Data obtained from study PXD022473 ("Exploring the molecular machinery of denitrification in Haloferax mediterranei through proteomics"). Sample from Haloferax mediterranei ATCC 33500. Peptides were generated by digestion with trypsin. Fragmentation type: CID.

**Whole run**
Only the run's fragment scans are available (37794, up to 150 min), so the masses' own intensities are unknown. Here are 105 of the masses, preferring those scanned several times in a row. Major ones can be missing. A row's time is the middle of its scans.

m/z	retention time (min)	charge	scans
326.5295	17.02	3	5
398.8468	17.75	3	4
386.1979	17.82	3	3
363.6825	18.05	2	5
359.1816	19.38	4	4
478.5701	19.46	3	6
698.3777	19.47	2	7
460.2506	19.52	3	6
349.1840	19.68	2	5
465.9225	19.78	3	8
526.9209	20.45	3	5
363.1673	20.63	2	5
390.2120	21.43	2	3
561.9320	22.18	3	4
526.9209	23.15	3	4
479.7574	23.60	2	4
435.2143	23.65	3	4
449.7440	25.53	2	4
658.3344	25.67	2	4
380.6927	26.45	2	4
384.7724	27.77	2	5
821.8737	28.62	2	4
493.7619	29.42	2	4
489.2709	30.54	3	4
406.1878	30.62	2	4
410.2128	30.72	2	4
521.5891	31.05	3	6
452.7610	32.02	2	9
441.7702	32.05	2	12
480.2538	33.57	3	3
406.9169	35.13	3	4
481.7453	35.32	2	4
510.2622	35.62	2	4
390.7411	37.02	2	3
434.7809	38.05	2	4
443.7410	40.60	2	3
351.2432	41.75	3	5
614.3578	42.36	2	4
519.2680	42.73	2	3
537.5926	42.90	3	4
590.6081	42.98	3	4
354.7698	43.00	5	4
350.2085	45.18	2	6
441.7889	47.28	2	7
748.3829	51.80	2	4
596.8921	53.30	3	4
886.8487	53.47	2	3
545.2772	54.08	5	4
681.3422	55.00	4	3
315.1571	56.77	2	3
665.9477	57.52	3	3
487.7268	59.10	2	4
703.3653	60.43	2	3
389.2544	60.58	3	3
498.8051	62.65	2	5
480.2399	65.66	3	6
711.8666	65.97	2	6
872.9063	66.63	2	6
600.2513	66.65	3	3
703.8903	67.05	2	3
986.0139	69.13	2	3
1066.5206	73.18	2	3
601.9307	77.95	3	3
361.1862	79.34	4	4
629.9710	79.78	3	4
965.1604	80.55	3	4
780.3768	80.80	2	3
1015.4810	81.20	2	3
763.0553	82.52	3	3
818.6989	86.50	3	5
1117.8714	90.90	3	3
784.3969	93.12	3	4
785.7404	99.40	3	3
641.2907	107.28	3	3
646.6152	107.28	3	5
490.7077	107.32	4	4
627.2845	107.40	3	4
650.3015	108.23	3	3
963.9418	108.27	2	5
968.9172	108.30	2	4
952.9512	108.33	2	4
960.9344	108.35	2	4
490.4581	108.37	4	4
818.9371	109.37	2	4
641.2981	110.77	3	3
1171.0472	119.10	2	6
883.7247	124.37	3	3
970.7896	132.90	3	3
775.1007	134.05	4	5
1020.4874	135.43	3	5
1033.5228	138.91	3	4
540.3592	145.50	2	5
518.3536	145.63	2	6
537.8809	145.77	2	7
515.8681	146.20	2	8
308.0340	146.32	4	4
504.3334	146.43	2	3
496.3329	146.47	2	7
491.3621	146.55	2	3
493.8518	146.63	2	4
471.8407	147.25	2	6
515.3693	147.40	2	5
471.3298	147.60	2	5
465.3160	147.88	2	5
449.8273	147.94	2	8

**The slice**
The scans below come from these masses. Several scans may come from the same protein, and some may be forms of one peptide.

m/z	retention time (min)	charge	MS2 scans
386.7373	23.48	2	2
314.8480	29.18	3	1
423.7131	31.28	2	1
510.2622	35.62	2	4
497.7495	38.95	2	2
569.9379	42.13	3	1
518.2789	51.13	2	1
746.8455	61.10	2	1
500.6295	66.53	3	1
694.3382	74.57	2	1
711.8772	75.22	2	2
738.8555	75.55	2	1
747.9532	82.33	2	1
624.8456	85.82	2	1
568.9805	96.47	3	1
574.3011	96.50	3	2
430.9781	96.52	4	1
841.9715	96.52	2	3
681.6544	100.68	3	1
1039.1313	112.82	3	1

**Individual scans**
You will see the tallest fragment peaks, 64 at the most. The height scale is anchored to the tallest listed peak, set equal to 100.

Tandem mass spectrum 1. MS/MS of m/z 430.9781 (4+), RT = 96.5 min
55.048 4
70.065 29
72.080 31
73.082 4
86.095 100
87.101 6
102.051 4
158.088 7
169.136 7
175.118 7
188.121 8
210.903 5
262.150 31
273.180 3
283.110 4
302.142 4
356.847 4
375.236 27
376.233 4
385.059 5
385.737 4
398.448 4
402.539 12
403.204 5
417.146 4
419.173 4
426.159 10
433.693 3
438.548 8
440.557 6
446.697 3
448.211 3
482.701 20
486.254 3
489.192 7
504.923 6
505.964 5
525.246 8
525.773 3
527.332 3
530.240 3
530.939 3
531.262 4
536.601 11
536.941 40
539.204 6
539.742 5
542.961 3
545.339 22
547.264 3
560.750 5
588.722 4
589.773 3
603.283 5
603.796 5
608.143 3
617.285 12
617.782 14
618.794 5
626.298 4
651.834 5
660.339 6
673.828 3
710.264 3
Likeliest peptide: LPVVDETGDLVGLISR plus a calcium ion in place of two protons (+37.947 Da), site not determined (tentative, 40%)
Labelled peaks: imm P = 70.065 | imm V = 72.080 | imm V M+1 = 73.082 | imm L/I = 86.095 | y1 = 175.118 | y3++ = 188.121 | y2 = 262.150 | y3 = 375.236 | y10-H2O++ = 525.773 | y5-H2O = 527.332 | y5 = 545.339

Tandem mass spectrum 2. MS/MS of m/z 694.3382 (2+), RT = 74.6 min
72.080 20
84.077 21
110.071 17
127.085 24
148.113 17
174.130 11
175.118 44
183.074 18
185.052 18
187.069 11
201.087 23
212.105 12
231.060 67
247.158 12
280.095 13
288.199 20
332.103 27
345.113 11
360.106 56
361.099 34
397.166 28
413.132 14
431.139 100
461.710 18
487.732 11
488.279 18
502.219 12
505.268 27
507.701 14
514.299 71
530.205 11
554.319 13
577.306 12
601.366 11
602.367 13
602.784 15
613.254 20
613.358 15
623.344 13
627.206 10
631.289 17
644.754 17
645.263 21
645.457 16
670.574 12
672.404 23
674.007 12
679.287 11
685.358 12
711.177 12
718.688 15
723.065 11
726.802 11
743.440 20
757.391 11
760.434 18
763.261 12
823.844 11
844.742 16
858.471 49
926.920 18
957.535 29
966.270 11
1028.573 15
Likeliest peptide: DDEAVDAALEAIR (firm, 99%)
Labelled peaks: imm V = 72.080 | y1 = 175.118 | b2 = 231.060 | y2 = 288.199 | a3 = 332.103 | b3 = 360.106 | b4-H2O = 413.132 | b4 = 431.139 | y4 = 488.279 | b5 = 530.205 | y5 = 601.366 | y6 = 672.404 | y7 = 743.440 | y8 = 858.471 | y9 = 957.535 | y10 = 1028.573

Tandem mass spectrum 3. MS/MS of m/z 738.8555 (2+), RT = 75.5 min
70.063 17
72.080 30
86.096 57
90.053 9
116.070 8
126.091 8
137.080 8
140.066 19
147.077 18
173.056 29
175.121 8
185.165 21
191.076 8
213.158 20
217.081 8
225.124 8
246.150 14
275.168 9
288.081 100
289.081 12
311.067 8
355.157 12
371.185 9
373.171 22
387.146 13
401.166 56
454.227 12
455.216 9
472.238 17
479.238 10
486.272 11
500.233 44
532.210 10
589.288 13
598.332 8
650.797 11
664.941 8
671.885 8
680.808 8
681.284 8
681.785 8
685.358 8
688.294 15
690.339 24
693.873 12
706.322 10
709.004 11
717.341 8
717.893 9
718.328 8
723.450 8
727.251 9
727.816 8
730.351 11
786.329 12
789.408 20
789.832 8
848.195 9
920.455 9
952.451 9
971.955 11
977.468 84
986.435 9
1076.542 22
Likeliest peptide: N(deam)GDLVGMVTLDDAR (firm, 98%)
Labelled peaks: imm V = 72.080 | imm L/I = 86.096 | b2 = 173.056 | y1 = 175.121 | LV-CO internal = 185.165 | LV internal = 213.158 | b3 = 288.081 | a4 = 373.171 | b4 = 401.166 | a5 = 472.238 | b5 = 500.233 | y5 = 589.288 | b7 = 688.294 | y6 = 690.339 | y7 = 789.408 | y8 = 920.455 | y9 = 977.468 | y10 = 1076.542

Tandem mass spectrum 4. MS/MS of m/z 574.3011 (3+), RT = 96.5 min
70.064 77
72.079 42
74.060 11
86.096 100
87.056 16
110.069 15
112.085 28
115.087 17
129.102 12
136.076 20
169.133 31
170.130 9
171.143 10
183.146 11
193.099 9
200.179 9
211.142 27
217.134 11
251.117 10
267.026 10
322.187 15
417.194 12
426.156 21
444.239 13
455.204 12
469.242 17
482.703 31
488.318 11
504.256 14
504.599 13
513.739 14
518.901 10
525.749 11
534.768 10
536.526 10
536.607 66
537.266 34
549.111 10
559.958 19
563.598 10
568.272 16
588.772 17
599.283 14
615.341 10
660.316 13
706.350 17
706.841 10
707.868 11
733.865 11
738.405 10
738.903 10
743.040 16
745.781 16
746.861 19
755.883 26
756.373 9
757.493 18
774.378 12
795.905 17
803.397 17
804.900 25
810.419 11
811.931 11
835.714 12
Likeliest peptide: unidentified

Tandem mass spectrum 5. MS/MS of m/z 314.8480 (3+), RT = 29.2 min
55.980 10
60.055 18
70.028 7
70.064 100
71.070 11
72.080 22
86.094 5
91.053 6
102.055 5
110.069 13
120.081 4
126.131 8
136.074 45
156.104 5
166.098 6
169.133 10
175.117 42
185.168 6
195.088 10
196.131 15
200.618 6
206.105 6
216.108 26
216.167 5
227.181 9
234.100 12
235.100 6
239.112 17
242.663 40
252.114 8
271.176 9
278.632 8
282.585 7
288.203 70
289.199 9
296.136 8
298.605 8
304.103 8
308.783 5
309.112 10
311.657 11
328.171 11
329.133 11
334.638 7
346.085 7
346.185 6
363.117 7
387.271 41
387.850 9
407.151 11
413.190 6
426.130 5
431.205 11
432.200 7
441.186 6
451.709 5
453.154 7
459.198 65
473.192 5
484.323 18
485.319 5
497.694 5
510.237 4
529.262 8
Likeliest peptide: HTGYPVLR (good, 90%)
Labelled peaks: imm P = 70.064 | imm V = 72.080 | imm L/I = 86.094 | imm H = 110.069 | imm Y = 136.074 | y1 = 175.117 | b2 = 239.112 | y4++ = 242.663 | y2-NH3 = 271.176 | b5++ = 278.632 | y2 = 288.203 | b3 = 296.136 | y3 = 387.271 | a4 = 431.205 | b4-H2O = 441.186 | b4 = 459.198 | y4 = 484.323

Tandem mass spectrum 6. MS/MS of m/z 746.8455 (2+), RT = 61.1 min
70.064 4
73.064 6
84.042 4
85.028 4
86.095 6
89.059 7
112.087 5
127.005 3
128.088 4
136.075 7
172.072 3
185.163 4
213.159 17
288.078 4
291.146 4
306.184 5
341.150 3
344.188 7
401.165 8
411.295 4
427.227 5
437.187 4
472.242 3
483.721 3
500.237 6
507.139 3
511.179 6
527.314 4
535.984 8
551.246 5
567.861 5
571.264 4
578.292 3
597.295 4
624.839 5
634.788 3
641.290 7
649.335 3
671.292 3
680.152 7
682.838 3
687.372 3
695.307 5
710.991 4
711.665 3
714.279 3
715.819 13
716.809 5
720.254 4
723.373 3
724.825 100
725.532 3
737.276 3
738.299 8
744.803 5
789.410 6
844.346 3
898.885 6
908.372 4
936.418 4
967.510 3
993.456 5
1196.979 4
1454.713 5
Likeliest peptide: none found

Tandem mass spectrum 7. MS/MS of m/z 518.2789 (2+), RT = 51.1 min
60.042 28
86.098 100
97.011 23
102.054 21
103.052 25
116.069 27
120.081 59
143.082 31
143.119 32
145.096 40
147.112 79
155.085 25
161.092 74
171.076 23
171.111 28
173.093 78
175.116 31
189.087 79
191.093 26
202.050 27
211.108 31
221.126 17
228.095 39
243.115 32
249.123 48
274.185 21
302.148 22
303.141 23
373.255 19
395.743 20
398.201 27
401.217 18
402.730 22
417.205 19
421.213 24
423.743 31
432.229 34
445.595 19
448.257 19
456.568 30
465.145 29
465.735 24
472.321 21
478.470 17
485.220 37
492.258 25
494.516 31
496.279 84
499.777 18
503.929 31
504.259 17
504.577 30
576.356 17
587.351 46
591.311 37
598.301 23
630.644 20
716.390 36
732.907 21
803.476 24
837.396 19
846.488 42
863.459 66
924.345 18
Likeliest peptide: ATFEDVVVR (firm, 99%)
Labelled peaks: imm E = 102.054 | imm F = 120.081 | a2 = 145.096 | b2-H2O = 155.085 | b2 = 173.093 | y1 = 175.116 | y2 = 274.185 | b3-H2O = 302.148 | y3 = 373.255 | y7++ = 432.229 | y4 = 472.321 | y5 = 587.351 | y6 = 716.390 | y7 = 863.459

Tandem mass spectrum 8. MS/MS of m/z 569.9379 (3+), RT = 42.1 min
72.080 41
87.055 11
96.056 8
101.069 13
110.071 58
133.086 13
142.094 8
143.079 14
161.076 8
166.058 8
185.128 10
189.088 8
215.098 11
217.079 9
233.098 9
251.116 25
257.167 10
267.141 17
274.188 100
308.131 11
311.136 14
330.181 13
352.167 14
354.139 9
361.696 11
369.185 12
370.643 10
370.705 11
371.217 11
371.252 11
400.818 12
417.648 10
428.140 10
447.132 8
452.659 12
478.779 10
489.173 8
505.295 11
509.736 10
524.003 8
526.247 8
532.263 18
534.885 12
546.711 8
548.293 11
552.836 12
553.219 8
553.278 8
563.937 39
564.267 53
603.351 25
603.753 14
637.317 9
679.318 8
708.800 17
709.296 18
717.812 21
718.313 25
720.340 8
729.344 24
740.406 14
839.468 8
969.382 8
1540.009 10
Likeliest peptide: (ac)-AHTDSEDAVHTLDVR (firm, 99%)
Labelled peaks: imm V = 72.080 | imm H = 110.071 | b2 = 251.116 | y2 = 274.188 | b3 = 352.167 | HTD internal = 354.139 | y6-H2O++ = 361.696 | y6++ = 370.705 | precursor-H2O+++ = 563.937 | precursor-NH3+++ = 564.267 | y5 = 603.351 | b11++ = 603.753 | b13-H2O++ = 708.800 | b13-H2O++ M+1 = 709.296 | b13++ = 717.812 | b13++ M+1 = 718.313 | y13-H2O++ = 720.340 | y13++ = 729.344 | y6 = 740.406 | y7 = 839.468

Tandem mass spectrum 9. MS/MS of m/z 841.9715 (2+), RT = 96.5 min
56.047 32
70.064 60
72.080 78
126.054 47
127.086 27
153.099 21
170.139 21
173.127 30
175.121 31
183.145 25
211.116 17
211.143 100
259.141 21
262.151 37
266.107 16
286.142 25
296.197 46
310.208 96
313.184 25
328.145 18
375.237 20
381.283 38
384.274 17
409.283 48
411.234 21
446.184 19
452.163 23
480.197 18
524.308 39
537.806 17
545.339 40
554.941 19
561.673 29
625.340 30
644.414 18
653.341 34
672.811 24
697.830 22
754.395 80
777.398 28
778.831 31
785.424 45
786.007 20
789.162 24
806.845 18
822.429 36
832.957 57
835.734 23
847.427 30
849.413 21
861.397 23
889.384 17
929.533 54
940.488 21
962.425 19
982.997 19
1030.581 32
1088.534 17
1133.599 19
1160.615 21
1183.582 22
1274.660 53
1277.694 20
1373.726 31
Likeliest peptide: LPVVDETGDLVGLISR (firm, 99%)
Labelled peaks: imm P = 70.064 | imm V = 72.080 | y1 = 175.121 | b2 = 211.143 | y2 = 262.151 | PVV internal = 296.197 | b3 = 310.208 | y3 = 375.237 | a4 = 381.283 | b4 = 409.283 | b5 = 524.308 | y5 = 545.339 | y6 = 644.414 | b6 = 653.341 | b7 = 754.395 | y15++ = 785.424 | precursor-H2O++ = 832.957 | y9 = 929.533 | y10 = 1030.581 | y12 = 1274.660 | y13 = 1373.726

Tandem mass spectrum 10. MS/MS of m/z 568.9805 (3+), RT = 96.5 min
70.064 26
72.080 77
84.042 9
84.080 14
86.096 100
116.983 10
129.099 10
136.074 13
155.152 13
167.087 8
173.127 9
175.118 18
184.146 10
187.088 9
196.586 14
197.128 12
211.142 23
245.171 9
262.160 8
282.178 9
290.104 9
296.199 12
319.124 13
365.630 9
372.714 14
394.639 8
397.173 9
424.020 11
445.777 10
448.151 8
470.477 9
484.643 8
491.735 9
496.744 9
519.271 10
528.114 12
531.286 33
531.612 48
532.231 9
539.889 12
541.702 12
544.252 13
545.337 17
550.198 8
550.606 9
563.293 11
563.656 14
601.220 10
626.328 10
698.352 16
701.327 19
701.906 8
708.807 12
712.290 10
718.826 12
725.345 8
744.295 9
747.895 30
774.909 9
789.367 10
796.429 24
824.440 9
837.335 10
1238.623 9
Likeliest peptide: LPVVDETGDLVGLISR with a sodium ion in place of a proton (+21.982 Da); the site is not settled (speculative, 35%)
Labelled peaks: imm P = 70.064 | imm V = 72.080 | imm L/I = 86.096 | y1 = 175.118 | b2 = 211.142 | y5 = 545.337 | precursor-NH3+++ = 563.293 | y13++ = 698.352 | y14++ = 747.895 | y15++ = 796.429

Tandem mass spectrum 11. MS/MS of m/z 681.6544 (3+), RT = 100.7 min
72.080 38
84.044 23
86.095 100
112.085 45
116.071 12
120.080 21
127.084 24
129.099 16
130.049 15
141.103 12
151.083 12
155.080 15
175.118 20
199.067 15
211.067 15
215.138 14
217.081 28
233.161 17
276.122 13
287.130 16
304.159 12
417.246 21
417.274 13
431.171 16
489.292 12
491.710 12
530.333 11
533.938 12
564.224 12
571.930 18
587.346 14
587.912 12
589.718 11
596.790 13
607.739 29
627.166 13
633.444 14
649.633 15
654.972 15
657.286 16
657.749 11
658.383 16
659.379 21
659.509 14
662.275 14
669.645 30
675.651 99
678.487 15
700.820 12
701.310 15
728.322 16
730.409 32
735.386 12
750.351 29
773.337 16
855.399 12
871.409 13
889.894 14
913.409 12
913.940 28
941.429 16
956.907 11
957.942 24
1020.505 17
Likeliest peptide: ESLDVVDETTSVAELLER and a calcium ion in place of two protons (+37.947 Da), position not fixed by the fragments (good, 90%)
Labelled peaks: imm V = 72.080 | imm E-H2O = 84.044 | imm L/I = 86.095 | y1 = 175.118 | b2-H2O = 199.067 | b2 = 217.081 | y2-NH3 = 287.130 | y2 = 304.159 | y3 = 417.246 | y4 = 530.333 | y15+++ = 571.930 | y5 = 659.379 | precursor-H2O+++ = 675.651 | y12++ = 700.820 | y6 = 730.409 | y13++ = 750.351 | y16++ = 913.940

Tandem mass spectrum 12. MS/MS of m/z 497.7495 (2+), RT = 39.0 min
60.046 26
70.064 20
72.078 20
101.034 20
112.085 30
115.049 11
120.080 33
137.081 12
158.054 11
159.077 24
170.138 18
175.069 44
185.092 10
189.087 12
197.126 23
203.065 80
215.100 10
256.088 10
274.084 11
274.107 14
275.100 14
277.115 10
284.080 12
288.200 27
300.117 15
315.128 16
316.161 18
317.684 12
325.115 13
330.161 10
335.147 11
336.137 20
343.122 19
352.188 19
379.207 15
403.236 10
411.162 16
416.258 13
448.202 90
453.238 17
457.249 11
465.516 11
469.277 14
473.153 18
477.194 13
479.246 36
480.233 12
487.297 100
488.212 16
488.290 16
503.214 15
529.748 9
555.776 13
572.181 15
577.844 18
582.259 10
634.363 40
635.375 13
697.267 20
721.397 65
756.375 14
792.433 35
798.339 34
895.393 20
Likeliest peptide: SDASFAQLR (firm, 99%)
Labelled peaks: imm R-NH3 = 112.085 | imm F = 120.080 | a2 = 175.069 | b2 = 203.065 | b3-H2O = 256.088 | y2 = 288.200 | y5++ = 317.684 | b4-H2O = 343.122 | y3 = 416.258 | y4 = 487.297 | y5 = 634.363 | y6 = 721.397 | y7 = 792.433

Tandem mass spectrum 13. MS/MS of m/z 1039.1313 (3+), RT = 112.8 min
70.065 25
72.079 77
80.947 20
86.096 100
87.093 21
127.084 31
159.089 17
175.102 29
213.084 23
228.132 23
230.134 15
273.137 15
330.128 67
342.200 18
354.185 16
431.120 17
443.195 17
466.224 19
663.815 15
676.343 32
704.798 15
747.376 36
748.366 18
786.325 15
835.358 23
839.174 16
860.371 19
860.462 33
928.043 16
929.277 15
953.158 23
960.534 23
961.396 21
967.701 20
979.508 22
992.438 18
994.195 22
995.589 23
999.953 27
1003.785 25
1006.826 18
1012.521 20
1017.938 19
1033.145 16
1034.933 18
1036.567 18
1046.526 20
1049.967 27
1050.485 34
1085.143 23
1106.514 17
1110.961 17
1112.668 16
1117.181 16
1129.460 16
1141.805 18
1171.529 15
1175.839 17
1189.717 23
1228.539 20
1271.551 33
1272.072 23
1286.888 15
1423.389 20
Likeliest peptide: VDDIMSNELTTIDPDADAMDAIALMQER and a sodium ion in place of a proton (+21.982 Da), position not fixed by the fragments (tentative, 40%)
Labelled peaks: imm P = 70.065 | imm V = 72.079 | imm L/I = 86.096 | b3 = 330.128 | y5 = 676.343 | y6 = 747.376 | y7 = 860.462 | y9 = 1046.526 | y19++ = 1049.967 | y20++ = 1106.514

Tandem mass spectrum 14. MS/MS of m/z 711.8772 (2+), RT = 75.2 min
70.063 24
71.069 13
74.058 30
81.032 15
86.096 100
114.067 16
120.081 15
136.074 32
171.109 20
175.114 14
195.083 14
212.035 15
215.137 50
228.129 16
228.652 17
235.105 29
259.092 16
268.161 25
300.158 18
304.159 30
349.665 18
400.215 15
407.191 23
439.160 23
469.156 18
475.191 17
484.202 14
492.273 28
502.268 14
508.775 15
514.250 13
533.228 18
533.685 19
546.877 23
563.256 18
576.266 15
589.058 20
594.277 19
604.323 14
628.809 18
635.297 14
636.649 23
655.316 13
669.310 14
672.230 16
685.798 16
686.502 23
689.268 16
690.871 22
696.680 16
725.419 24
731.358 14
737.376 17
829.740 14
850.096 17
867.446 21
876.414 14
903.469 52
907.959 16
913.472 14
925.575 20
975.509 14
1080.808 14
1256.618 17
Likeliest peptide: AYATIGEIC(cam)GVLR (good, 90%)
Labelled peaks: imm T = 74.058 | imm L/I = 86.096 | imm Y = 136.074 | b2 = 235.105 | b4 = 407.191 | b5-H2O = 502.268 | y9++ = 508.775 | y5 = 604.323 | y8 = 903.469

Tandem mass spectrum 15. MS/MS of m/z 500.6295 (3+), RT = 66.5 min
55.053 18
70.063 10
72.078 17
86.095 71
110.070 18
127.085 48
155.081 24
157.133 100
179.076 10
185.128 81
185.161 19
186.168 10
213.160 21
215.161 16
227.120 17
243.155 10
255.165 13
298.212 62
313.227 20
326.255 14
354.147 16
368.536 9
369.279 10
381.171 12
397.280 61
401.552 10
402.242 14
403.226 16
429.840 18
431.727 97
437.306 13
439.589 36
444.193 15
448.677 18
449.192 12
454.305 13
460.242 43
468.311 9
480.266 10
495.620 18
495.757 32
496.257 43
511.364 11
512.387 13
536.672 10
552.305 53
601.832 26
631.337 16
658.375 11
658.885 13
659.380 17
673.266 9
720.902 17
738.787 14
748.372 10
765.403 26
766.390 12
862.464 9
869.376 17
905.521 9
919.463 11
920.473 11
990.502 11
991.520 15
Likeliest peptide: ALLVLAGPPEHLNR (firm, 99%)
Labelled peaks: imm P = 70.063 | imm V = 72.078 | imm L/I = 86.095 | imm H = 110.070 | GP-CO internal = 127.085 | GP internal = 155.081 | a2 = 157.133 | b2 = 185.128 | LV internal = 213.160 | b3 = 298.212 | b4 = 397.280 | y3 = 402.242 | y7++ = 431.727 | y8++ = 460.242 | y9++ = 495.757 | y10++ = 552.305 | y11++ = 601.832 | y12++ = 658.375 | y6-NH3 = 748.372 | y6 = 765.403 | y7 = 862.464 | y8 = 919.463 | y8 M+1 = 920.473 | y9 = 990.502

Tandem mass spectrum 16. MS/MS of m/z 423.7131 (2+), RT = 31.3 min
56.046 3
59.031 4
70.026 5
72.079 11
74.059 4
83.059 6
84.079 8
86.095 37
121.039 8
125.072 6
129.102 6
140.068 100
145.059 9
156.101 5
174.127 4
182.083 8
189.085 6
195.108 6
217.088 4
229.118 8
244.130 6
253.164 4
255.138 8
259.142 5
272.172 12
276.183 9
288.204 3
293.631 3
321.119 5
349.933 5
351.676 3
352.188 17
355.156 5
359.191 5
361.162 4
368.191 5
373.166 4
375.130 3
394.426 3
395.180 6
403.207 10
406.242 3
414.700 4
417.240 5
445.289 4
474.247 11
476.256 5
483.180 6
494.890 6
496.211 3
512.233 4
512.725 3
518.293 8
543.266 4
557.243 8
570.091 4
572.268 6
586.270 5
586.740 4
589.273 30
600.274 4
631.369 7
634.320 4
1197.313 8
Likeliest peptide: GSLDAMPR (firm, 99%)
Labelled peaks: imm L/I = 86.095 | b2 = 145.059 | y4-NH3++ = 229.118 | y2-NH3 = 255.138 | y2 = 272.172 | y6++ = 351.676 | b4-H2O = 355.156 | b4 = 373.166 | y3 = 403.207 | precursor-H2O++ = 414.700 | y4 = 474.247 | b6-H2O = 557.243 | y5 = 589.273

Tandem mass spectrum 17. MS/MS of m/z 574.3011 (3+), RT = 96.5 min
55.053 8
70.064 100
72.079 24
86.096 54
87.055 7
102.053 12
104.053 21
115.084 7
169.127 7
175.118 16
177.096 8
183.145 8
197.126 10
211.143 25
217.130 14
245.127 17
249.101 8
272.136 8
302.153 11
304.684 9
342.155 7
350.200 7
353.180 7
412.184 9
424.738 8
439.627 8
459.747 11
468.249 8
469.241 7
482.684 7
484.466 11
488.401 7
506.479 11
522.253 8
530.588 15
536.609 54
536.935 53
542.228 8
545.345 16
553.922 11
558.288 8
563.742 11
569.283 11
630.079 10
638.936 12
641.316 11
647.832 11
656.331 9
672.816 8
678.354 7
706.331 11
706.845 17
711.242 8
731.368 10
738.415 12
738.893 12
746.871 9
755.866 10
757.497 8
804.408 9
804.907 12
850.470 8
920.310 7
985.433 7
Likeliest peptide: LPVVDETGDLVGLISR with a calcium ion in place of two protons (+37.947 Da); the site is not settled (tentative, 40%)
Labelled peaks: imm P = 70.064 | imm V = 72.079 | imm L/I = 86.096 | imm E = 102.053 | y1 = 175.118 | b2 = 211.143 | y2-NH3 = 245.127 | y5 = 545.345 | y13++ = 706.331 | y14-H2O++ = 746.871 | y14++ = 755.866 | y7 = 757.497 | y15++ = 804.408 | y15++ M+1 = 804.907

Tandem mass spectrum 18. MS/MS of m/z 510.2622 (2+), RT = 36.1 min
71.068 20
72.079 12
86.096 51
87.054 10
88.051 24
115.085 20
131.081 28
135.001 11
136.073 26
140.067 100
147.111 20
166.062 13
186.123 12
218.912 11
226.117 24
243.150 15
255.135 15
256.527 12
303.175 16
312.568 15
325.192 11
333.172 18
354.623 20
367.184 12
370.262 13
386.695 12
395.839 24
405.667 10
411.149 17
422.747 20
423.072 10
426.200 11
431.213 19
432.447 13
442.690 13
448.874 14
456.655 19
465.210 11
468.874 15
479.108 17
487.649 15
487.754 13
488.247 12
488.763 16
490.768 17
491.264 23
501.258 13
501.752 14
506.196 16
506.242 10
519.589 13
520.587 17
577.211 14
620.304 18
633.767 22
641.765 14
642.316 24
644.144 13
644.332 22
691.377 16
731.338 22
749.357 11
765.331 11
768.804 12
Likeliest peptide: GTIQNDIMK (good, 90%)
Labelled peaks: imm L/I = 86.096 | imm N = 87.054 | a2 = 131.081 | y1 = 147.111 | y4-H2O = 488.247 | precursor-H2O++ = 501.258 | precursor-NH3++ = 501.752 | y5 = 620.304 | y6-NH3 = 731.338

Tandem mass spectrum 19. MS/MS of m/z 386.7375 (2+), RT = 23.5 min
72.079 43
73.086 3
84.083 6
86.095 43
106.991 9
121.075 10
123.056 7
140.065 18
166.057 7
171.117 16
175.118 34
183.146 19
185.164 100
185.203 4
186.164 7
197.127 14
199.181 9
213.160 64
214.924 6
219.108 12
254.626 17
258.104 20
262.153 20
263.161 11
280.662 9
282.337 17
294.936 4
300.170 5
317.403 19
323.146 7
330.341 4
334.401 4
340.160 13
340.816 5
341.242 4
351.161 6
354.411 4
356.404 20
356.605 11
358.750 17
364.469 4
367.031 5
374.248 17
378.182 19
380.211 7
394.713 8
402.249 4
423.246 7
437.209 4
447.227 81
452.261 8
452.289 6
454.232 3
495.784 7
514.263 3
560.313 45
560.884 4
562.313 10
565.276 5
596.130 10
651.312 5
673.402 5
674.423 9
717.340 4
Likeliest peptide: VLIGQSR (good, 95%)
Labelled peaks: imm V = 72.079 | imm L/I = 86.095 | y1 = 175.118 | a2 = 185.164 | b2 = 213.160 | y2 = 262.153 | y5++ = 280.662 | y4 = 447.227 | y5 = 560.313 | y6 = 673.402

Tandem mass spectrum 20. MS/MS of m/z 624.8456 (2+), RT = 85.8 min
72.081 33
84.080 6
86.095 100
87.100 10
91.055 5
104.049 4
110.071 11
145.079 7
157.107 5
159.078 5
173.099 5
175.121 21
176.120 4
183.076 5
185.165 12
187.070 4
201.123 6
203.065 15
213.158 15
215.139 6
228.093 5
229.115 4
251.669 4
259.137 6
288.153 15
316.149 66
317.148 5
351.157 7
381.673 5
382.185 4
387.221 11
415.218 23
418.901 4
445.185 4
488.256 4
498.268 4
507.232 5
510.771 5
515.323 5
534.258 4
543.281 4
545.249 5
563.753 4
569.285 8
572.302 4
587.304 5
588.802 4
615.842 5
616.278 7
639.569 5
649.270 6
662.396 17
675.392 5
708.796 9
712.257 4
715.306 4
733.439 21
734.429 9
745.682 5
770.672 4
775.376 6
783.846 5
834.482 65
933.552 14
Likeliest peptide: SDLVTAFNIIR (good, 90%)
Labelled peaks: imm V = 72.081 | imm L/I = 86.095 | imm L/I M+1 = 87.100 | y1-H2O = 157.107 | y1 = 175.121 | LV-CO internal = 185.165 | VT internal = 201.123 | b2 = 203.065 | LV internal = 213.158 | a3 = 288.153 | b3 = 316.149 | a4 = 387.221 | b4 = 415.218 | y4 = 515.323 | b6-H2O = 569.285 | b6 = 587.304 | precursor-H2O++ = 615.842 | y5 = 662.396 | y6 = 733.439 | y7 = 834.482 | y8 = 933.552

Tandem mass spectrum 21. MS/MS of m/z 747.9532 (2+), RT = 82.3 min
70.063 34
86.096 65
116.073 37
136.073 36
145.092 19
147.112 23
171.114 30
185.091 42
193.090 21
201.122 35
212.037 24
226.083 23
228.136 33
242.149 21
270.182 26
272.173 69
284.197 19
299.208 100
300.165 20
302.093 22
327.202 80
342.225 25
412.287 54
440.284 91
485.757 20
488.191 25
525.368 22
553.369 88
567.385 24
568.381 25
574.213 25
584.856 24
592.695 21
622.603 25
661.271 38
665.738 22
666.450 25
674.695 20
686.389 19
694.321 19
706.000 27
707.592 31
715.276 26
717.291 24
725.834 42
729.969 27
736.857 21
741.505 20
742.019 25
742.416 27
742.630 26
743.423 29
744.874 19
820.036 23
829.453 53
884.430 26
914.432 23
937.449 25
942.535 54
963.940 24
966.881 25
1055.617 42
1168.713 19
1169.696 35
Likeliest peptide: VAGVILLSGVTNVPR (firm, 99%)
Labelled peaks: imm P = 70.063 | imm L/I = 86.096 | b2 = 171.114 | b3 = 228.136 | GVI internal = 270.182 | y2 = 272.173 | a4 = 299.208 | b4 = 327.202 | b5 = 440.284 | b6 = 553.369 | y11++ = 584.856 | b7 = 666.450 | y7 = 742.416 | y8 = 829.453 | y9 = 942.535 | y10 = 1055.617 | y11 = 1168.713

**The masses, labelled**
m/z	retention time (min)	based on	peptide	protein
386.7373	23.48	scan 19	VLIGQSR	cetZ
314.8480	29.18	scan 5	HTGYPVLR	Zinc metalloprotease (M0J0Q4)
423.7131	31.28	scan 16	GSLDAMPR	Zinc metalloprotease (M0J0Q4)
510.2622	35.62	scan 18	GTIQNDIMK	sbm
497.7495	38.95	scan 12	SDASFAQLR	Zinc metalloprotease (M0J0Q4)
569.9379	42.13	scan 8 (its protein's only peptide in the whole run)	(ac)-AHTDSEDAVHTLDVR	DUF2249 domain-containing protein (I3R9M0) (rests on one peptide)
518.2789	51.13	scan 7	ATFEDVVVR	Zinc metalloprotease (M0J0Q4)
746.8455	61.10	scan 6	unknown	-
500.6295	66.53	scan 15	ALLVLAGPPEHLNR	cetZ
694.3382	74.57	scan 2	DDEAVDAALEAIR	sbm
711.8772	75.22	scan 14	AYATIGEIC(cam)GVLR	sbm
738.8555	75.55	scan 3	N(deam)GDLVGMVTLDDAR	Zinc metalloprotease (M0J0Q4)
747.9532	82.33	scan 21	VAGVILLSGVTNVPR	cetZ
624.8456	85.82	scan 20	SDLVTAFNIIR	Zinc metalloprotease (M0J0Q4)
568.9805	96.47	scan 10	LPVVDETGDLVGLISR with a sodium ion in place of a proton (+21.982 Da); the site is not settled (only a guess)	Zinc metalloprotease (M0J0Q4), if the peptide is right
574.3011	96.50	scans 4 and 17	LPVVDETGDLVGLISR plus a calcium ion in place of two protons (+37.947 Da), site not determined (only a guess)	Zinc metalloprotease (M0J0Q4), if the peptide is right
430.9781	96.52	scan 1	LPVVDETGDLVGLISR, carrying a calcium ion in place of two protons (+37.947 Da) at an undetermined site (only a guess)	Zinc metalloprotease (M0J0Q4), if the peptide is right
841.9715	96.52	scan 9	LPVVDETGDLVGLISR	Zinc metalloprotease (M0J0Q4)
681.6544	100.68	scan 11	ESLDVVDETTSVAELLER with a calcium ion in place of two protons (+37.947 Da) (unlocalised)	Zinc metalloprotease (M0J0Q4)
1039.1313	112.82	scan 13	VDDIMSNELTTIDPDADAMDAIALMQER plus a sodium ion in place of a proton (+21.982 Da), site not determined (only a guess)	Zinc metalloprotease (M0J0Q4), if the peptide is right

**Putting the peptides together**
- Scans 2, 14 and 18: 3 peptides of Methylmalonyl-CoA mutase (sbm, I3R4K4). These scans cover residues 194-202, 504-516 and 535-547 of its 558 residues.
- Scans 3, 5, 7, 9, 11, 12, 16 and 20: 8 peptides of Zinc metalloprotease (C439_09015, M0J0Q4). These scans cover residues 247-255, 262-279, 285-306, 350-376 and 379-395 of its 395 residues. Scans 1, 10, 13 and 17 may belong here too.
- Scans 15, 19 and 21: 3 peptides of Tubulin-like protein CetZ (cetZ, A0A4V1F3Y3). These scans cover residues 52-58, 291-304 and 336-350 of its 391 residues.